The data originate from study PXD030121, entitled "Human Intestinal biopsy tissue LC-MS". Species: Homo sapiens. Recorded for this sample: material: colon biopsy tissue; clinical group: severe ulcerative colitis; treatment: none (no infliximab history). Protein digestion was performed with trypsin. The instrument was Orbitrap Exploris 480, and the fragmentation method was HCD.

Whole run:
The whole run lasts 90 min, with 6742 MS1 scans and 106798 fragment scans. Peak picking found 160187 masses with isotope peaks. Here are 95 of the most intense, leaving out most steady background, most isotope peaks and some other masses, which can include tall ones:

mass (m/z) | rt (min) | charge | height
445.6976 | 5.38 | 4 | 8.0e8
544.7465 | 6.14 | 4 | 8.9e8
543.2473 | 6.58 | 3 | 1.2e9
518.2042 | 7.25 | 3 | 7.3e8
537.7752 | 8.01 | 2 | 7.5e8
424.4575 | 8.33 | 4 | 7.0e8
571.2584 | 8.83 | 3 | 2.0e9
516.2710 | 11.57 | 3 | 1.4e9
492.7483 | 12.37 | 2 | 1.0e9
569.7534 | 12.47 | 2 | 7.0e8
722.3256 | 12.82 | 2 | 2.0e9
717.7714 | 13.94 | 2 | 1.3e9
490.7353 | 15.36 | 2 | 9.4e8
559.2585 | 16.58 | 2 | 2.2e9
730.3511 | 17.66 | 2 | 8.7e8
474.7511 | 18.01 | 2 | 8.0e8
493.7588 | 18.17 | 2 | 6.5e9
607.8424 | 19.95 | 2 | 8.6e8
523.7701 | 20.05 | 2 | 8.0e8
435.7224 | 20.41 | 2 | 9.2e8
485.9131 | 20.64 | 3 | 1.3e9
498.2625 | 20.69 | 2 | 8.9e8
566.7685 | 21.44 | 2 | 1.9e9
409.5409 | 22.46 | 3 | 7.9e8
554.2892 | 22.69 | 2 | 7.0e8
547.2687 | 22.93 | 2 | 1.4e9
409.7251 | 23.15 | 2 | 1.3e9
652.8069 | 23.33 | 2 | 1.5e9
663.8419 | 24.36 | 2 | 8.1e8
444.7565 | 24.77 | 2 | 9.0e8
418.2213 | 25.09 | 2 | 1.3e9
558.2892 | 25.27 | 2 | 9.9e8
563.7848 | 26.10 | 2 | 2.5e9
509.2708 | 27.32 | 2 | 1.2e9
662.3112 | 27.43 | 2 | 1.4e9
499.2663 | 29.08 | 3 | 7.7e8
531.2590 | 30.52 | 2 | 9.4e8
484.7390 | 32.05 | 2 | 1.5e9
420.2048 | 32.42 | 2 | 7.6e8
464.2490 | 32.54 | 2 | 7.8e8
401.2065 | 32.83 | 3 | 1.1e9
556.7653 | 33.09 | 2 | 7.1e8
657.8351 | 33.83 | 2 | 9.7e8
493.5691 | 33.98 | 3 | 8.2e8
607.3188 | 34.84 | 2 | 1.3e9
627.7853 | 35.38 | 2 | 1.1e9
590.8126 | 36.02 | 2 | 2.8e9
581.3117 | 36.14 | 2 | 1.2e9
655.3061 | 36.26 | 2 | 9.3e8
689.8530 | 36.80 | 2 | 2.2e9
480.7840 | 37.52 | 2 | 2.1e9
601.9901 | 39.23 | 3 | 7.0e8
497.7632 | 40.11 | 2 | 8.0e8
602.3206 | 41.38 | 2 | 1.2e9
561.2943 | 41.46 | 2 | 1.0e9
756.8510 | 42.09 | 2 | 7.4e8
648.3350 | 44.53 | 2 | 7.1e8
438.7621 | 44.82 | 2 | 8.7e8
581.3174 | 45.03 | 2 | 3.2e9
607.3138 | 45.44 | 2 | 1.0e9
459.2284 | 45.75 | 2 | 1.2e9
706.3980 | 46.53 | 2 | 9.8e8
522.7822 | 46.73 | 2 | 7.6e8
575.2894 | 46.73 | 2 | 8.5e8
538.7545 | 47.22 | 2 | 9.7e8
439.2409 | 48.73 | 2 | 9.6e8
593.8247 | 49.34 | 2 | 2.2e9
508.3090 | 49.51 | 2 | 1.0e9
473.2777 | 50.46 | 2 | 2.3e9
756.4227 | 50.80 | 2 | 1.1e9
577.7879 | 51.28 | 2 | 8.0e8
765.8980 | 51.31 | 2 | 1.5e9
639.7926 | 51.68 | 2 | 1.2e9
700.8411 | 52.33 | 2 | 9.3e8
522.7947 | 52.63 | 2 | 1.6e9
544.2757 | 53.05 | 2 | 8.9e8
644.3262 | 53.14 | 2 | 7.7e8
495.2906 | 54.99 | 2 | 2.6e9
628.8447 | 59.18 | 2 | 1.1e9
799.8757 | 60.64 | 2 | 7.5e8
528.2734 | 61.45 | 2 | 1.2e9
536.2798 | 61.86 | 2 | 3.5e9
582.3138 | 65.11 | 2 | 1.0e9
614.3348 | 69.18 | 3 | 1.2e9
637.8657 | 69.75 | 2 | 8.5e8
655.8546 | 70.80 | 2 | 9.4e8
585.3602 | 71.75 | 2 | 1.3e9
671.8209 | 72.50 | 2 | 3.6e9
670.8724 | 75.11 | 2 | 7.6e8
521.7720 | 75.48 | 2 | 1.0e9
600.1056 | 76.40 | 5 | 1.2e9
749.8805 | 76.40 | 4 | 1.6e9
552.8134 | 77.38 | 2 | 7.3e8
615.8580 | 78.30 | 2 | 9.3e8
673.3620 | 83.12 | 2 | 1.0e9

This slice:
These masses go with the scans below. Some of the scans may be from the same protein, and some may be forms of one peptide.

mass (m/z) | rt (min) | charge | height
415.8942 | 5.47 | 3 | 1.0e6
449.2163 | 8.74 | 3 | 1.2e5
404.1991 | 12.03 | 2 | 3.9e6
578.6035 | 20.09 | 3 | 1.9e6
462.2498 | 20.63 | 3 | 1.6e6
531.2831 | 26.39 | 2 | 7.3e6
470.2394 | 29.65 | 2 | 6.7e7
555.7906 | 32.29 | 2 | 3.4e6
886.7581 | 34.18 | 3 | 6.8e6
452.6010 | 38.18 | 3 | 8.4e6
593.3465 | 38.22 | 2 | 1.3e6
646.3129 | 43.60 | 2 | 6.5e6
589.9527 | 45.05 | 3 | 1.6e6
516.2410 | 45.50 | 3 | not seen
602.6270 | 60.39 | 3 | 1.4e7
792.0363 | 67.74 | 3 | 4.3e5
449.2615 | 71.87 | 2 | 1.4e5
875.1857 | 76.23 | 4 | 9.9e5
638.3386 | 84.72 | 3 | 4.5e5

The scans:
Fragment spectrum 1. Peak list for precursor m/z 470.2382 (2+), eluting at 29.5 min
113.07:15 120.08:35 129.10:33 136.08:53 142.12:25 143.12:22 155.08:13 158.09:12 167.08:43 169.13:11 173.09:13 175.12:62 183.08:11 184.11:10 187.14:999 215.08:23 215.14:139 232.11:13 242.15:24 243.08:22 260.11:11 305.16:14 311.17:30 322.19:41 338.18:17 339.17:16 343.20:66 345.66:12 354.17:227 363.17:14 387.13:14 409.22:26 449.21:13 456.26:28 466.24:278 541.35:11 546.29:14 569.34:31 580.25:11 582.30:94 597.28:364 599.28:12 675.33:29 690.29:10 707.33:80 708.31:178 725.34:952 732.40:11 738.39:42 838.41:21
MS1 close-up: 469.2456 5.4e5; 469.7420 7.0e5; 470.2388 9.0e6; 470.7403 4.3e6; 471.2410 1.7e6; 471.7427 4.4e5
Possible sequences:
- TIQMGSFR [0.99]
From: Protein canopy homolog 2 (CNPY2, Q9Y2B0)
Fragment assignments: 120.08 [immonium F] | 158.09 [y_1-NH3] | 175.12 [y_1] | 187.14 [a_2] | 215.14 [b_2] | 232.11 [int(QM-CO)] | 242.15 [int(IQ)] | 260.11 [int(QM)] | 305.16 [y_2-NH3] | 322.19 [y_2] | 343.20 [b_3] | 354.17 [y_6-H2O(2+)] | 363.17 [y_6(2+)] | 409.22 [y_3] | 449.21 [y_4-NH3] | 466.24 [y_4] | 580.25 [y_5-NH3] | 597.28 [y_5] | 707.33 [y_6-H2O] | 708.31 [y_6-NH3] | 725.34 [y_6] | 838.41 [y_7]

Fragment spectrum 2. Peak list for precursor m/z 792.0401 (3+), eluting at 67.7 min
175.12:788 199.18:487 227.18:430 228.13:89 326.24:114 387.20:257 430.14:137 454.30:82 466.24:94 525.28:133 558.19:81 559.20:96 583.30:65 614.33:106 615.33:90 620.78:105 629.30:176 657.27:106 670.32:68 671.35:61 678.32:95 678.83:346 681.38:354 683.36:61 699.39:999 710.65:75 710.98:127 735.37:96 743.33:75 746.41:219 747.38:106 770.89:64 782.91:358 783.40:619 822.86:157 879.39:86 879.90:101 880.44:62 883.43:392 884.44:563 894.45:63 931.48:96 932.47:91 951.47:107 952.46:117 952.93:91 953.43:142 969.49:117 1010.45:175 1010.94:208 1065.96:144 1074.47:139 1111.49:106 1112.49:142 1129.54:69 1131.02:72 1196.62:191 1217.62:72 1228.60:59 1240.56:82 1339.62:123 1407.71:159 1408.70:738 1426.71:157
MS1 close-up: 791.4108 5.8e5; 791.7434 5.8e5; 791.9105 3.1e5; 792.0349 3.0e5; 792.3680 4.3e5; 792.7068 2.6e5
Possible sequences:
- LLQDFLC[Carbamidomethyl]AEGHGNQELWSEK [0.90]
From: Neurobeachin-like protein 2 (NBEAL2, Q6ZNJ1)
Fragment assignments: 199.18 [a_2] | 227.18 [b_2] | 387.20 [y_6-H2O(2+)] | 822.86 [y_14(2+)] | 879.39 [y_15(2+)] | 879.90 [y_15(2+) M+1] | 952.93 [y_16(2+)] | 953.43 [y_16(2+) M+1] | 1010.45 [y_17(2+)] | 1065.96 [y_18-NH3(2+)] | 1074.47 [y_18(2+)] | 1129.54 [b_10-H2O] | 1131.02 [y_19(2+)]

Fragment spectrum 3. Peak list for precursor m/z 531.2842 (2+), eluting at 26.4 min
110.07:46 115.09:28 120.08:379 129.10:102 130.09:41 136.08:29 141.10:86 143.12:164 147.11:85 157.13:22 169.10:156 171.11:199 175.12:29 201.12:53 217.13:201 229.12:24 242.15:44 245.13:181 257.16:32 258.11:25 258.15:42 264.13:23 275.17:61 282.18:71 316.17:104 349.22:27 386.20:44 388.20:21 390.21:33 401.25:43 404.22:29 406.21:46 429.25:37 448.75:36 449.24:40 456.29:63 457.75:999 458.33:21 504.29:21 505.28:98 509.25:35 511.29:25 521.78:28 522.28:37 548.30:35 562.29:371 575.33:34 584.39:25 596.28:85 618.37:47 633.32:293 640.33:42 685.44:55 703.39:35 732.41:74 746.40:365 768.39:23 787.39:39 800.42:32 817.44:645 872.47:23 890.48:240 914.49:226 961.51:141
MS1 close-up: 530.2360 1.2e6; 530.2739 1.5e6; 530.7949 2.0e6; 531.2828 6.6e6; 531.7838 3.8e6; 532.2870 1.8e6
Possible sequences:
- FPALTQEQK [0.99]
From: Fructose-bisphosphate aldolase B (ALDOB, P05062)
Fragment assignments: 120.08 [immonium F] | 129.10 [y_1-H2O] | 130.09 [y_1-NH3] | 141.10 [int(PA-CO)] | 147.11 [y_1] | 169.10 [int(PA)] | 217.13 [a_2] | 245.13 [b_2] | 257.16 [y_2-H2O] | 258.15 [y_2-NH3] | 275.17 [y_2] | 282.18 [int(PAL)] | 316.17 [b_3] | 386.20 [y_3-H2O] | 401.25 [a_4] | 404.22 [y_3] | 429.25 [b_4] | 448.75 [y_8-H2O(2+)] | 449.24 [y_8-NH3(2+)] | 457.75 [y_8(2+)] | 511.29 [int(PALTQ)] | 522.28 [prec-H2O(2+)] | 633.32 [y_5] | 640.33 [int(PALTQE)] | 746.40 [y_6] | 787.39 [b_7] | 800.42 [y_7-NH3] | 817.44 [y_7] | 914.49 [y_8]
Looks chimeric with: VAASNIVQMK [z=2] - 171.11 [b_2] | 242.15 [b_3] | 406.21 [y_3] | 505.28 [y_4] | 618.37 [y_5] | 732.41 [y_6] | 890.48 [y_8] | 961.51 [y_9]

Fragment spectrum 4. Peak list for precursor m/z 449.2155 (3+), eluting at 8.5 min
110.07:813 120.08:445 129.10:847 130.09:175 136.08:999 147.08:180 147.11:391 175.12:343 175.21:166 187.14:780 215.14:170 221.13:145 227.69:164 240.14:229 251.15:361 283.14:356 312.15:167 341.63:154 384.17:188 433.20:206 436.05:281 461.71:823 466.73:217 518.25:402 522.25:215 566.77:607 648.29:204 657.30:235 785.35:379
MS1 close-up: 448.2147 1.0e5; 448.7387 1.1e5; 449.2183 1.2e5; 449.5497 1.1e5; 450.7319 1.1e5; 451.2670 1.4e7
Possible sequences: not identified

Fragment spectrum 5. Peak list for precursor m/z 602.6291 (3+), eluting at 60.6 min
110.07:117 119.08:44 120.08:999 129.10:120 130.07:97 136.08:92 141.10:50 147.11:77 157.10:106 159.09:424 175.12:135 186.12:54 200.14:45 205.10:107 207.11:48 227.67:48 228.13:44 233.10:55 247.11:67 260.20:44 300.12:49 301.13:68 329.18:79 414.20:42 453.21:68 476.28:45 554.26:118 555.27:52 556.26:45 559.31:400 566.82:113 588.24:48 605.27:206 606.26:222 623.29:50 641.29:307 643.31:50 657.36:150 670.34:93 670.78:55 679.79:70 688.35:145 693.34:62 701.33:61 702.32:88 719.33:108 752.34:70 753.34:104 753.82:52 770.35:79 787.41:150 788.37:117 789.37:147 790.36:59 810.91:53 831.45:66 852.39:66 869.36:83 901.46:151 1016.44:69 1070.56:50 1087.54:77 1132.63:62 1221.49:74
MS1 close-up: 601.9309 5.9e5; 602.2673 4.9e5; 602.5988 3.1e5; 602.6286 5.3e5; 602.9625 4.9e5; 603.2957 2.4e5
Possible sequences:
- EYAQNIWNVEPSDLK [0.99]
From: Glycogen phosphorylase, liver form (PYGL, P06737)
Fragment assignments: 129.10 [y_1-H2O] | 136.08 [immonium Y] | 147.11 [y_1] | 159.09 [immonium W] | 260.20 [y_2] | 300.12 [int(PSD)] | 559.31 [y_5] | 588.24 [b_5-H2O] | 670.34 [y_6-H2O] | 688.35 [y_6] | 701.33 [b_6-H2O] | 719.33 [b_6] | 787.41 [y_7] | 901.46 [y_8] | 1087.54 [y_9]

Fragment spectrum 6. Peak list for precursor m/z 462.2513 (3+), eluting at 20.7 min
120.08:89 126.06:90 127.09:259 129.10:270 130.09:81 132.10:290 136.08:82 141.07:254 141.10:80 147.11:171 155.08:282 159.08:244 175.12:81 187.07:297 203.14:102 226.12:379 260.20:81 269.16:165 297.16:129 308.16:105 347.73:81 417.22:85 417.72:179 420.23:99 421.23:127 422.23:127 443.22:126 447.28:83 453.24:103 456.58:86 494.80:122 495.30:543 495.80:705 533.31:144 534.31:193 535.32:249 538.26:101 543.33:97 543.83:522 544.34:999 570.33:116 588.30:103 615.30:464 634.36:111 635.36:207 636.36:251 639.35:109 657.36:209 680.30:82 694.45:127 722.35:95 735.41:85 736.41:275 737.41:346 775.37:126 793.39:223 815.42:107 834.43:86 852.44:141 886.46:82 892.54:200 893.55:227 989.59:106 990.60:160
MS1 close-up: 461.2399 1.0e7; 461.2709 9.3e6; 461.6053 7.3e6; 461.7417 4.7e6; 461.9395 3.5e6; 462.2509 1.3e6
Possible sequences:
- KGEIAASIATHMR [0.85]
From: Protein SCO1 homolog, mitochondrial (SCO1, O75880)
Fragment assignments: 175.12 [y_1] | 297.16 [b_3-H2O] | 308.16 [y_5(2+)] | 443.22 [y_3] | 456.58 [prec-NH3(3+)] | 570.33 [b_6] | 615.30 [y_5] | 639.35 [b_7-H2O] | 657.36 [b_7] | 815.42 [y_7] | 886.46 [y_8]

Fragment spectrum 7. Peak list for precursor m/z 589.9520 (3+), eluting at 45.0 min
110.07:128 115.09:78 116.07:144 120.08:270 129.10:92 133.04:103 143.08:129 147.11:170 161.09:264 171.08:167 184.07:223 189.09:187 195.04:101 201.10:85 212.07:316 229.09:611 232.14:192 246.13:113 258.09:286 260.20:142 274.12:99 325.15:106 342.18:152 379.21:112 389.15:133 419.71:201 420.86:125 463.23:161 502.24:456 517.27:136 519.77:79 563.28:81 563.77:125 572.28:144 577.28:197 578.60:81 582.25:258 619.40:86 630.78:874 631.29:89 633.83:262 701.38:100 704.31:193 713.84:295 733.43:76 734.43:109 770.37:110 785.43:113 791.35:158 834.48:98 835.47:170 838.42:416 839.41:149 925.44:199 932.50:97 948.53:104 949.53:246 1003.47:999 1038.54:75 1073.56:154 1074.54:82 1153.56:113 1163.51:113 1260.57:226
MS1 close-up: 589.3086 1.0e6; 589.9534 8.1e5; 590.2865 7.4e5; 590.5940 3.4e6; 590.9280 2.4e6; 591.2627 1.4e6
Possible sequences:
- NNIC[Carbamidomethyl]LDLSPSHGLDGR [0.99]
From: Neurobeachin-like protein 2 (NBEAL2, Q6ZNJ1)
Fragment assignments: 110.07 [immonium H] | 133.04 [immonium C(cam)] | 201.10 [a_2] | 212.07 [b_2-NH3] | 229.09 [b_2] | 232.14 [y_2] | 325.15 [b_3-NH3] | 342.18 [b_3] | 389.15 [int(C[Carbamidomethyl]LD)] | 419.71 [y_8(2+)] | 463.23 [y_9(2+)] | 517.27 [y_5] | 519.77 [y_10(2+)] | 577.28 [y_11(2+)] | 633.83 [y_12(2+)] | 713.84 [y_13(2+)] | 770.37 [y_14(2+)] | 838.42 [y_8] | 925.44 [y_9] | 1038.54 [y_10] | 1153.56 [y_11]

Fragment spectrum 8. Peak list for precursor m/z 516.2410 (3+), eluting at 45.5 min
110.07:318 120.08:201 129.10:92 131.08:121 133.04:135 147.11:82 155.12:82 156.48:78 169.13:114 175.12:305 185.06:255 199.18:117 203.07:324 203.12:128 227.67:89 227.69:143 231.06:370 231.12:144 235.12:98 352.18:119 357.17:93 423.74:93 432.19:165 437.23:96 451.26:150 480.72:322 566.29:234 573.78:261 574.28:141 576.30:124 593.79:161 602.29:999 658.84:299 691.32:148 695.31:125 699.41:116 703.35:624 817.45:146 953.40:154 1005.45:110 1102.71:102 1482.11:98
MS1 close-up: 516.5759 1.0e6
Possible sequences:
- DDLGDTNLHDYLR [0.99]
From: GTPase IMAP family member 4 (GIMAP4, Q9NUV9)
Fragment assignments: 110.07 [immonium H] | 175.12 [y_1] | 203.07 [a_2] | 231.06 [b_2] | 352.18 [y_5(2+)] | 451.26 [y_3] | 566.29 [y_4] | 573.78 [y_9(2+)] | 593.79 [y_10-NH3(2+)] | 602.29 [y_10(2+)] | 658.84 [y_11(2+)] | 703.35 [y_5]

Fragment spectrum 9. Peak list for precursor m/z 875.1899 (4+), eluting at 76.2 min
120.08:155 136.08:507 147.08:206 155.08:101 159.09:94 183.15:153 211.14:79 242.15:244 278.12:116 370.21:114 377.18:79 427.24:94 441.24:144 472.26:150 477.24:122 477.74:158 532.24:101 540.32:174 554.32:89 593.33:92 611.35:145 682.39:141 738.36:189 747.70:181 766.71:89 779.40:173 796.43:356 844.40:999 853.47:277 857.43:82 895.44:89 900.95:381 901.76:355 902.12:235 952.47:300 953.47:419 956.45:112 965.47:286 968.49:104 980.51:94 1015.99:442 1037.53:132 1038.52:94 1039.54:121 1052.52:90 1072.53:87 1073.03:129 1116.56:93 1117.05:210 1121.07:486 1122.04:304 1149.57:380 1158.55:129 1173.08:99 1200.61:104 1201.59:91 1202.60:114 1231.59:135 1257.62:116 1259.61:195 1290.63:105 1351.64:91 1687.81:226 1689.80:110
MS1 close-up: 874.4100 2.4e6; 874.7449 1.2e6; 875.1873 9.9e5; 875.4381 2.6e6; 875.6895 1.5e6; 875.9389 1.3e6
Possible sequences:
- LQQGLAANPSGYGPLTELPDWSYADGRPAPPMK [0.99]
From: Large ribosomal subunit protein mL52 (MRPL52, Q86TS9)
Fragment assignments: 136.08 [immonium Y] | 155.08 [int(GP)] | 159.09 [immonium W] | 183.15 [int(PL-CO)] | 211.14 [int(PL)] | 242.15 [b_2] | 370.21 [b_3] | 427.24 [b_4] | 472.26 [y_4] | 540.32 [b_5] | 554.32 [int(PLTEL)] | 611.35 [b_6] | 682.39 [b_7] | 738.36 [y_13(2+)] | 747.70 [y_20(3+)] | 766.71 [y_21(3+)] | 779.40 [b_8-NH3] | 796.43 [b_8] | 844.40 [y_15(2+)] | 853.47 [y_8] | 900.95 [y_16(2+)] | 956.45 [y_17-H2O(2+)] | 965.47 [y_17(2+)] | 968.49 [y_9] | 980.51 [b_10] | 1015.99 [y_18(2+)] | 1037.53 [b_11] | 1039.54 [y_10] | 1072.53 [y_19(2+)] | 1073.03 [y_19(2+) M+1] | 1121.07 [y_20(2+)] | 1149.57 [y_21(2+)] | 1200.61 [b_12] | 1202.60 [y_11] | 1257.62 [b_13] | 1259.61 [y_23(2+)] | 1351.64 [y_25(2+)] | 1687.81 [y_15]

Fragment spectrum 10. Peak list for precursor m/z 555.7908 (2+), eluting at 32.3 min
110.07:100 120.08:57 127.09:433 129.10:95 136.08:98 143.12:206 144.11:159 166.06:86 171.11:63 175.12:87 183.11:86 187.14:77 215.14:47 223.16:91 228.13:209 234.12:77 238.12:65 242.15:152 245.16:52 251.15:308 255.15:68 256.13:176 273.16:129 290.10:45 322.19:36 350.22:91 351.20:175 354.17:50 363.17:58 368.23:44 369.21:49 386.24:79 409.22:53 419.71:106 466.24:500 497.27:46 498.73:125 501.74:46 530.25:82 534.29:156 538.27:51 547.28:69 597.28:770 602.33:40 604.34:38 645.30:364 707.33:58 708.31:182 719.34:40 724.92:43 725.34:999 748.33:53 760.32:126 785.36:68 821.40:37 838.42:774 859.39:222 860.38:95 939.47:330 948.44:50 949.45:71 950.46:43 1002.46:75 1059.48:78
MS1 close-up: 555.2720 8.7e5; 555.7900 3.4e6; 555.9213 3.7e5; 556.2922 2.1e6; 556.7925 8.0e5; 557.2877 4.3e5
Compared with scan 1, the neutral mass is about 171.11 Da heavier. Shared peaks include scan 1's y_1, y_2, y_3, y_4, y_5, y_6, y_6(2+) and y_7. Shifted by that mass: scan 1's b_2 to 386.24 (b_3 here).
Possible sequences:
- K[Carbamyl]TIQMGSFR [0.75]
- [Carbamyl]-KTIQMGSFR [0.15]
The site of the modification is ambiguous.
From: Protein canopy homolog 2 (CNPY2, Q9Y2B0)
Fragment assignments for the first candidate: 120.08 [immonium F] | 144.11 [a_1] | 175.12 [y_1] | 187.14 [int(TI-CO)] | 215.14 [int(TI)] | 242.15 [int(IQ)] | 245.16 [a_2] | 255.15 [b_2-H2O] | 256.13 [b_2-NH3] | 273.16 [b_2] | 322.19 [y_2] | 354.17 [y_6-H2O(2+)] | 363.17 [y_6(2+)] | 368.23 [b_3-H2O] | 369.21 [b_3-NH3] | 386.24 [b_3] | 409.22 [y_3] | 419.71 [y_7(2+)] | 466.24 [y_4] | 497.27 [b_4-NH3] | 547.28 [prec-NH3(2+)] | 597.28 [y_5] | 707.33 [y_6-H2O] | 708.31 [y_6-NH3] | 725.34 [y_6] | 821.40 [y_7-NH3] | 838.42 [y_7] | 939.47 [y_8]

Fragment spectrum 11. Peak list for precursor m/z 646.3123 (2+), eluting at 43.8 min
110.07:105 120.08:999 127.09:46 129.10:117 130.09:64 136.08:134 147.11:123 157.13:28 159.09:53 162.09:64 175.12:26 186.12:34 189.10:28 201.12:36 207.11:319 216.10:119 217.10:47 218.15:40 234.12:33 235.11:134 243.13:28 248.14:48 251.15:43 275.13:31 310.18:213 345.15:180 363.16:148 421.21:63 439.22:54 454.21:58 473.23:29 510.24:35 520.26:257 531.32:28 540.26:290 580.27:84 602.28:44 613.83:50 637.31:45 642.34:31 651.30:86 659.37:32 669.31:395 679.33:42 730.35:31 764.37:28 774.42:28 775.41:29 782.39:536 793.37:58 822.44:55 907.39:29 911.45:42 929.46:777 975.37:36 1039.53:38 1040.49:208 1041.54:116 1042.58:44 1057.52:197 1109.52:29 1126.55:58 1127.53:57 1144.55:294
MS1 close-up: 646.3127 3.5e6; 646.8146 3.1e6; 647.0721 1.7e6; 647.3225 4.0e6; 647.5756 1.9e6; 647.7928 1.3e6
Possible sequences:
- FSQFLETEYK [0.99]
From: Glycogen phosphorylase, liver form (PYGL, P06737)
Fragment assignments: 120.08 [immonium F] | 129.10 [y_1-H2O] | 130.09 [y_1-NH3] | 136.08 [immonium Y] | 147.11 [y_1] | 207.11 [a_2] | 216.10 [int(SQ)] | 217.10 [b_2-H2O] | 235.11 [b_2] | 243.13 [int(LE)] | 310.18 [y_2] | 345.15 [b_3-H2O] | 363.16 [b_3] | 421.21 [y_3-H2O] | 439.22 [y_3] | 520.26 [y_8-H2O(2+)] | 540.26 [y_4] | 637.31 [prec-H2O(2+)] | 651.30 [y_5-H2O] | 669.31 [y_5] | 782.39 [y_6] | 911.45 [y_7-H2O] | 929.46 [y_7] | 1040.49 [y_8-NH3] | 1057.52 [y_8] | 1126.55 [y_9-H2O] | 1127.53 [y_9-NH3] | 1144.55 [y_9]

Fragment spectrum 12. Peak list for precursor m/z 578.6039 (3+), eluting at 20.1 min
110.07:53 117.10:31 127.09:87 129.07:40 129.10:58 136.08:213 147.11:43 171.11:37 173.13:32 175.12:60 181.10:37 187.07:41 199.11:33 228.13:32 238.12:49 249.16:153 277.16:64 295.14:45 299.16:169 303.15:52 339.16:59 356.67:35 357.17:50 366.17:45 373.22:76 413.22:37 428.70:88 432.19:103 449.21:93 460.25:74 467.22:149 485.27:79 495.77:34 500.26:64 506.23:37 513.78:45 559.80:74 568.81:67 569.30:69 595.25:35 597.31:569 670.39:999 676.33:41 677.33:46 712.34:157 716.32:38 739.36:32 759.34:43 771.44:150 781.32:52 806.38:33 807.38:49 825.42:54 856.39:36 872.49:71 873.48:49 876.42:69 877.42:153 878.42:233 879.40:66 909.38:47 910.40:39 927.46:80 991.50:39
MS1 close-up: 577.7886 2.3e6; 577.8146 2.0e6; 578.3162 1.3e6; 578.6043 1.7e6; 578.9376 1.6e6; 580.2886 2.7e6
Possible sequences:
- [Carbamyl]-MKEYGEQIDPSTHR [0.65]
- MK[Carbamyl]EYGEQIDPSTHR [0.20]
The site of the modification is ambiguous.
From: Protein canopy homolog 2 (CNPY2, Q9Y2B0)
Fragment assignments for the first candidate: 110.07 [immonium H] | 136.08 [immonium Y] | 175.12 [y_1] | 299.16 [y_5(2+)] | 303.15 [b_2] | 356.67 [y_6(2+)] | 357.17 [int(QID)] | 413.22 [y_3] | 432.19 [b_3] | 500.26 [y_4] | 595.25 [b_4] | 597.31 [y_5] | 712.34 [y_6] | 716.32 [y_12(2+)] | 781.32 [b_6] | 825.42 [y_7] | 909.38 [b_7]

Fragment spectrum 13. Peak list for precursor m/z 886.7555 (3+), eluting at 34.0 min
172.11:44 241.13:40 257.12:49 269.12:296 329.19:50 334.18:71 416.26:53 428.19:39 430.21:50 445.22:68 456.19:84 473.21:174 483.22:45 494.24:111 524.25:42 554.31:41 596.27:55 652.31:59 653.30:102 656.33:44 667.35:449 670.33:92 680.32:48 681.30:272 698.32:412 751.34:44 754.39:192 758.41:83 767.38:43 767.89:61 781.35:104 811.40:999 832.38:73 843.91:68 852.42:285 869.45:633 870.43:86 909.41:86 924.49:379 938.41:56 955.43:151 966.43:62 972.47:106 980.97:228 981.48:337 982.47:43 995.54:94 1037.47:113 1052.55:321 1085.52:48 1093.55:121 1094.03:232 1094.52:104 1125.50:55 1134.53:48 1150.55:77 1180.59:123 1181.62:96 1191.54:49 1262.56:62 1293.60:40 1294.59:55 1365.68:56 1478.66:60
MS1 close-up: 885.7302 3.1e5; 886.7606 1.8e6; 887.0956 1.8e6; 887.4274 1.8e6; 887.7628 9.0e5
Possible sequences: none found

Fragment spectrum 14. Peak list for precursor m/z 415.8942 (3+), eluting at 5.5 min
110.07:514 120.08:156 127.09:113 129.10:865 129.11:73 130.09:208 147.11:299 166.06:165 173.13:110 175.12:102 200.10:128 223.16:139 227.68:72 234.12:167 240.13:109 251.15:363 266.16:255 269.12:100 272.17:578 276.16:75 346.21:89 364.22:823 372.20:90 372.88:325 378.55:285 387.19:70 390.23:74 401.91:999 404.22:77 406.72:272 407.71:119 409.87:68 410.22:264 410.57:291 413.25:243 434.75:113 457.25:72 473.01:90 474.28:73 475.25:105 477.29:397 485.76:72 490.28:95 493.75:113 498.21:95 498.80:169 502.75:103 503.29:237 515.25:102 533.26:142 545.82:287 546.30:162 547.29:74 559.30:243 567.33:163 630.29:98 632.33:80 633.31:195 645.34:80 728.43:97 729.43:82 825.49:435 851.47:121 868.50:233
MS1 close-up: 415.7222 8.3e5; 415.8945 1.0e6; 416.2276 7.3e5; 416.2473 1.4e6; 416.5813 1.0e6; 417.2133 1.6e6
Possible sequences:
- KLEDKVEQEK [0.90]
From: GTPase IMAP family member 4 (GIMAP4, Q9NUV9)
Fragment assignments: 129.10 [y_1-H2O] | 130.09 [y_1-NH3] | 147.11 [y_1] | 276.16 [y_2] | 372.20 [y_6-NH3(2+)] | 387.19 [y_3-NH3] | 404.22 [y_3] | 410.22 [prec-NH3(3+)] | 485.76 [b_8(2+)] | 493.75 [y_8-H2O(2+)] | 502.75 [y_8(2+)] | 515.25 [y_4-H2O] | 533.26 [y_4] | 559.30 [y_9(2+)] | 632.33 [y_5]

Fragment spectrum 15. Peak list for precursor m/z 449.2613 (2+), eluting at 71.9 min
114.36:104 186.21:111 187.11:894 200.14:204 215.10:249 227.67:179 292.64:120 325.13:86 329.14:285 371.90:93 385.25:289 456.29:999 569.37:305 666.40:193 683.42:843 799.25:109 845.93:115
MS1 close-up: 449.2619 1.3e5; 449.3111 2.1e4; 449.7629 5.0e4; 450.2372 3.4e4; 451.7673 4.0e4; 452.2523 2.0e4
Possible sequences:
- DVNIAPLR [0.99]
From: PRA1 family protein 3 (ARL6IP5, O75915)
Fragment assignments: 187.11 [a_2] | 215.10 [b_2] | 329.14 [b_3] | 385.25 [y_3] | 456.29 [y_4] | 569.37 [y_5] | 666.40 [y_6-NH3] | 683.42 [y_6]

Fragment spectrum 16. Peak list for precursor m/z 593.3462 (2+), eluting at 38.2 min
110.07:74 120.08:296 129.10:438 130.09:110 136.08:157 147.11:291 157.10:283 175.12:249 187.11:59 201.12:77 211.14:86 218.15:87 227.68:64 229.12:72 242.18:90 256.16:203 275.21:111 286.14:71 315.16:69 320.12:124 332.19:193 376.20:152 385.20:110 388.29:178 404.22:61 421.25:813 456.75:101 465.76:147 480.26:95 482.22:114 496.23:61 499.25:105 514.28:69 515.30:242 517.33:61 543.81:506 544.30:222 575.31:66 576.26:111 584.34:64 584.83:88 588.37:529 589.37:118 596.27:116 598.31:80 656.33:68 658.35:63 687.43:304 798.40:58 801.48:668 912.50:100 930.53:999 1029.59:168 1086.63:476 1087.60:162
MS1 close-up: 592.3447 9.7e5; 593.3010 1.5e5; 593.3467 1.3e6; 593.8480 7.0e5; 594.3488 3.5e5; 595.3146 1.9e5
Possible sequences:
- VGVENVAELKK [0.99]
From: Glycogen phosphorylase, liver form (PYGL, P06737)
Fragment assignments: 129.10 [a_2] | 130.09 [y_1-NH3] | 147.11 [y_1] | 157.10 [b_2] | 201.12 [int(VE-CO)] | 229.12 [int(VE)] | 242.18 [int(LK)] | 256.16 [b_3] | 275.21 [y_2] | 286.14 [int(GVE)] | 385.20 [b_4] | 388.29 [y_3] | 456.75 [y_8-H2O(2+)] | 465.76 [y_8(2+)] | 482.22 [b_5-NH3] | 499.25 [b_5] | 515.30 [y_9(2+)] | 517.33 [y_4] | 543.81 [y_10(2+)] | 584.34 [prec-H2O(2+)] | 584.83 [prec-NH3(2+)] | 588.37 [y_5] | 598.31 [b_6] | 687.43 [y_6] | 798.40 [b_8] | 801.48 [y_7] | 912.50 [y_8-H2O] | 930.53 [y_8] | 1029.59 [y_9] | 1086.63 [y_10]

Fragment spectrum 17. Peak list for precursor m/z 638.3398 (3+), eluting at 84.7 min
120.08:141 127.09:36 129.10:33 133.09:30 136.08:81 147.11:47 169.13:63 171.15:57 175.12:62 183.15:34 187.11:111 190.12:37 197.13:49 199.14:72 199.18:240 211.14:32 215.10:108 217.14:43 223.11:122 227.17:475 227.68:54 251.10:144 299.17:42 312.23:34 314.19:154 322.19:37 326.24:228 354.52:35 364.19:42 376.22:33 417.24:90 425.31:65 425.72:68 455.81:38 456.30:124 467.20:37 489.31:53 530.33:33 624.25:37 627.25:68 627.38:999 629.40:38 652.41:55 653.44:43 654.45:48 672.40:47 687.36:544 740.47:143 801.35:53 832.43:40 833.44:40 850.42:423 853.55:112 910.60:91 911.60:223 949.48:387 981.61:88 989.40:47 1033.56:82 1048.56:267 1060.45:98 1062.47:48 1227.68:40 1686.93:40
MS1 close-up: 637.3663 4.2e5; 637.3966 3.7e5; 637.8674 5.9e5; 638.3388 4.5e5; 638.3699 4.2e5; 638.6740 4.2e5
Possible sequences:
- DVVNC[Carbamidomethyl]VGGMGALLPLLER [0.99]
From: Neurobeachin-like protein 2 (NBEAL2, Q6ZNJ1)
Fragment assignments: 175.12 [y_1] | 187.11 [a_2] | 215.10 [b_2] | 314.19 [y_5(2+)] | 417.24 [y_3] | 530.33 [y_4] | 627.38 [y_5] | 740.47 [y_6] | 801.35 [b_8] | 853.55 [y_7] | 981.61 [y_9] | 989.40 [b_10] | 1060.45 [b_11]
Looks chimeric with: LLVVYPWTQR [z=2] - 227.17 [b_2] | 326.24 [b_3] | 425.31 [b_4] | 687.36 [y_5] | 850.42 [y_6] | 949.48 [y_7] | 1048.56 [y_8]

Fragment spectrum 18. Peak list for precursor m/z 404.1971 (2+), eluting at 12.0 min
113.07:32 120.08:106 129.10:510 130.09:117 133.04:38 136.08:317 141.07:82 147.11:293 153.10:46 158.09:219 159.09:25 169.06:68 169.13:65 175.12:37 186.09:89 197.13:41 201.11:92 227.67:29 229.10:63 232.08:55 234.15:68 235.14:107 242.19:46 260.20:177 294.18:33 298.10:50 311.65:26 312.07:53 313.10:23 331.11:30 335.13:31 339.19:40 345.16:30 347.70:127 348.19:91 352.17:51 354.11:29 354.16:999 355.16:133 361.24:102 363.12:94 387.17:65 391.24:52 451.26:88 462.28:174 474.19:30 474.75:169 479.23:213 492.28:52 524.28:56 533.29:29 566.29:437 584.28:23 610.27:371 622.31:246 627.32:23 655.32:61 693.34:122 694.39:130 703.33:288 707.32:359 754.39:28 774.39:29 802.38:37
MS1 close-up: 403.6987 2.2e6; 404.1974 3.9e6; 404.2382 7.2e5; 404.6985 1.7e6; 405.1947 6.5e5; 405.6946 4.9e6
Possible sequences:
- NAC[Carbamidomethyl]AMLK [0.99]
From: GDP-fucose protein O-fucosyltransferase 1 (POFUT1, Q9H488)
Fragment assignments: 129.10 [y_1-H2O] | 130.09 [y_1-NH3] | 133.04 [immonium C(cam)] | 147.11 [y_1] | 158.09 [a_2] | 169.06 [b_2-NH3] | 186.09 [b_2] | 242.19 [y_2-H2O] | 260.20 [y_2] | 311.65 [y_5(2+)] | 363.12 [int(C[Carbamidomethyl]AM)] | 391.24 [y_3] | 462.28 [y_4] | 622.31 [y_5] | 693.34 [y_6]

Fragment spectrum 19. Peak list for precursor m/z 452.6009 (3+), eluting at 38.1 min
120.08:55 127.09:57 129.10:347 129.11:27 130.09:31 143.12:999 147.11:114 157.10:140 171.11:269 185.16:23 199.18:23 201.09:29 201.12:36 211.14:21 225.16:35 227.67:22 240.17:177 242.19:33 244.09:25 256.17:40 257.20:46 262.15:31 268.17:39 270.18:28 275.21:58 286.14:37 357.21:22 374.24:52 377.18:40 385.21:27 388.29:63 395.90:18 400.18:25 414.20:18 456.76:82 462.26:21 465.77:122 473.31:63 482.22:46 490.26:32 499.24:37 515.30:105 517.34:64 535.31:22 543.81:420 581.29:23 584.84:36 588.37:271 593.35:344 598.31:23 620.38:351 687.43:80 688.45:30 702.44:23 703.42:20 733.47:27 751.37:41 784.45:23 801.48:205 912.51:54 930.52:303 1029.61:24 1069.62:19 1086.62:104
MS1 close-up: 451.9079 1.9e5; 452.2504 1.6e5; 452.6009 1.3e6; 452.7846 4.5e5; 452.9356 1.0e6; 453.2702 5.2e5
Against scan 16, this peptide measures about 170.10 Da heavier. The peaks in common include that scan's y_5, y_6, y_7, y_8, y_8(2+), y_9(2+), y_10 and y_10(2+).
Possible sequences:
- GIVGVENVAELKK [0.99]
From: Glycogen phosphorylase, liver form (PYGL, P06737)
Fragment assignments: 129.10 [y_1-H2O] | 130.09 [y_1-NH3] | 143.12 [a_2] | 147.11 [y_1] | 157.10 [int(VG)] | 171.11 [b_2] | 201.09 [int(AE)] | 242.19 [a_3] | 244.09 [int(EN)] | 256.17 [int(VGV)] | 257.20 [y_2-H2O] | 270.18 [b_3] | 275.21 [y_2] | 286.14 [int(GVE)] | 385.21 [int(VGVE)] | 388.29 [y_3] | 395.90 [y_11(3+)] | 400.18 [int(GVEN)] | 414.20 [int(ENVA)] | 456.76 [y_8-H2O(2+)] | 465.77 [y_8(2+)] | 515.30 [y_9(2+)] | 517.34 [y_4] | 543.81 [y_10(2+)] | 584.84 [y_11-NH3(2+)] | 588.37 [y_5] | 593.35 [y_11(2+)] | 687.43 [y_6] | 784.45 [y_7-NH3] | 801.48 [y_7] | 912.51 [y_8-H2O] | 930.52 [y_8] | 1086.62 [y_10]

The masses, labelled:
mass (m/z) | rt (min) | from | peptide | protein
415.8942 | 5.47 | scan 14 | KLEDKVEQEK | GIMAP4
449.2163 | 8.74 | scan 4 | unknown | -
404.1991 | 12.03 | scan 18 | NAC[Carbamidomethyl]AMLK | POFUT1
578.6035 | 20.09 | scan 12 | [Carbamyl]-MKEYGEQIDPSTHR (site uncertain) | CNPY2
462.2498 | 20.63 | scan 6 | KGEIAASIATHMR | SCO1
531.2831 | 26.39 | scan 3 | FPALTQEQK | ALDOB
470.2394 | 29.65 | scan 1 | TIQMGSFR | CNPY2
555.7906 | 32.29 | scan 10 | K[Carbamyl]TIQMGSFR (site uncertain) | CNPY2
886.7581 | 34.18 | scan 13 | unknown | -
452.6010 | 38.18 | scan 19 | GIVGVENVAELKK | PYGL
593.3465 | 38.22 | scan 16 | VGVENVAELKK | PYGL
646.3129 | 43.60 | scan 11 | FSQFLETEYK | PYGL
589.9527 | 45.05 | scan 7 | NNIC[Carbamidomethyl]LDLSPSHGLDGR | NBEAL2
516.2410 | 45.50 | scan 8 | DDLGDTNLHDYLR | GIMAP4
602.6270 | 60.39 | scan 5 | EYAQNIWNVEPSDLK | PYGL
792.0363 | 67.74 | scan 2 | LLQDFLC[Carbamidomethyl]AEGHGNQELWSEK | NBEAL2
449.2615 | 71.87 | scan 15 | DVNIAPLR | ARL6IP5
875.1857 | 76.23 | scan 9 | LQQGLAANPSGYGPLTELPDWSYADGRPAPPMK | MRPL52
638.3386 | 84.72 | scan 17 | DVVNC[Carbamidomethyl]VGGMGALLPLLER | NBEAL2

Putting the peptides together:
- Scans 1, 10 and 12: 3 peptides of Protein canopy homolog 2 (CNPY2, Q9Y2B0). These scans cover residues 49-57 and 89-102 of its 182 residues.
- Scans 2, 7 and 17: 3 peptides of Neurobeachin-like protein 2 (NBEAL2, Q6ZNJ1). These scans cover residues 856-871, 884-901 and 1529-1548 of its 2754 residues.
- Scans 5, 11, 16 and 19: 4 peptides of Glycogen phosphorylase, liver form (PYGL, P06737). These scans cover residues 18-30, 546-555 and 820-834 of its 847 residues.
- Scans 8 and 14: 2 peptides of GTPase IMAP family member 4 (GIMAP4, Q9NUV9). These scans cover residues 157-169 and 265-274 of its 329 residues.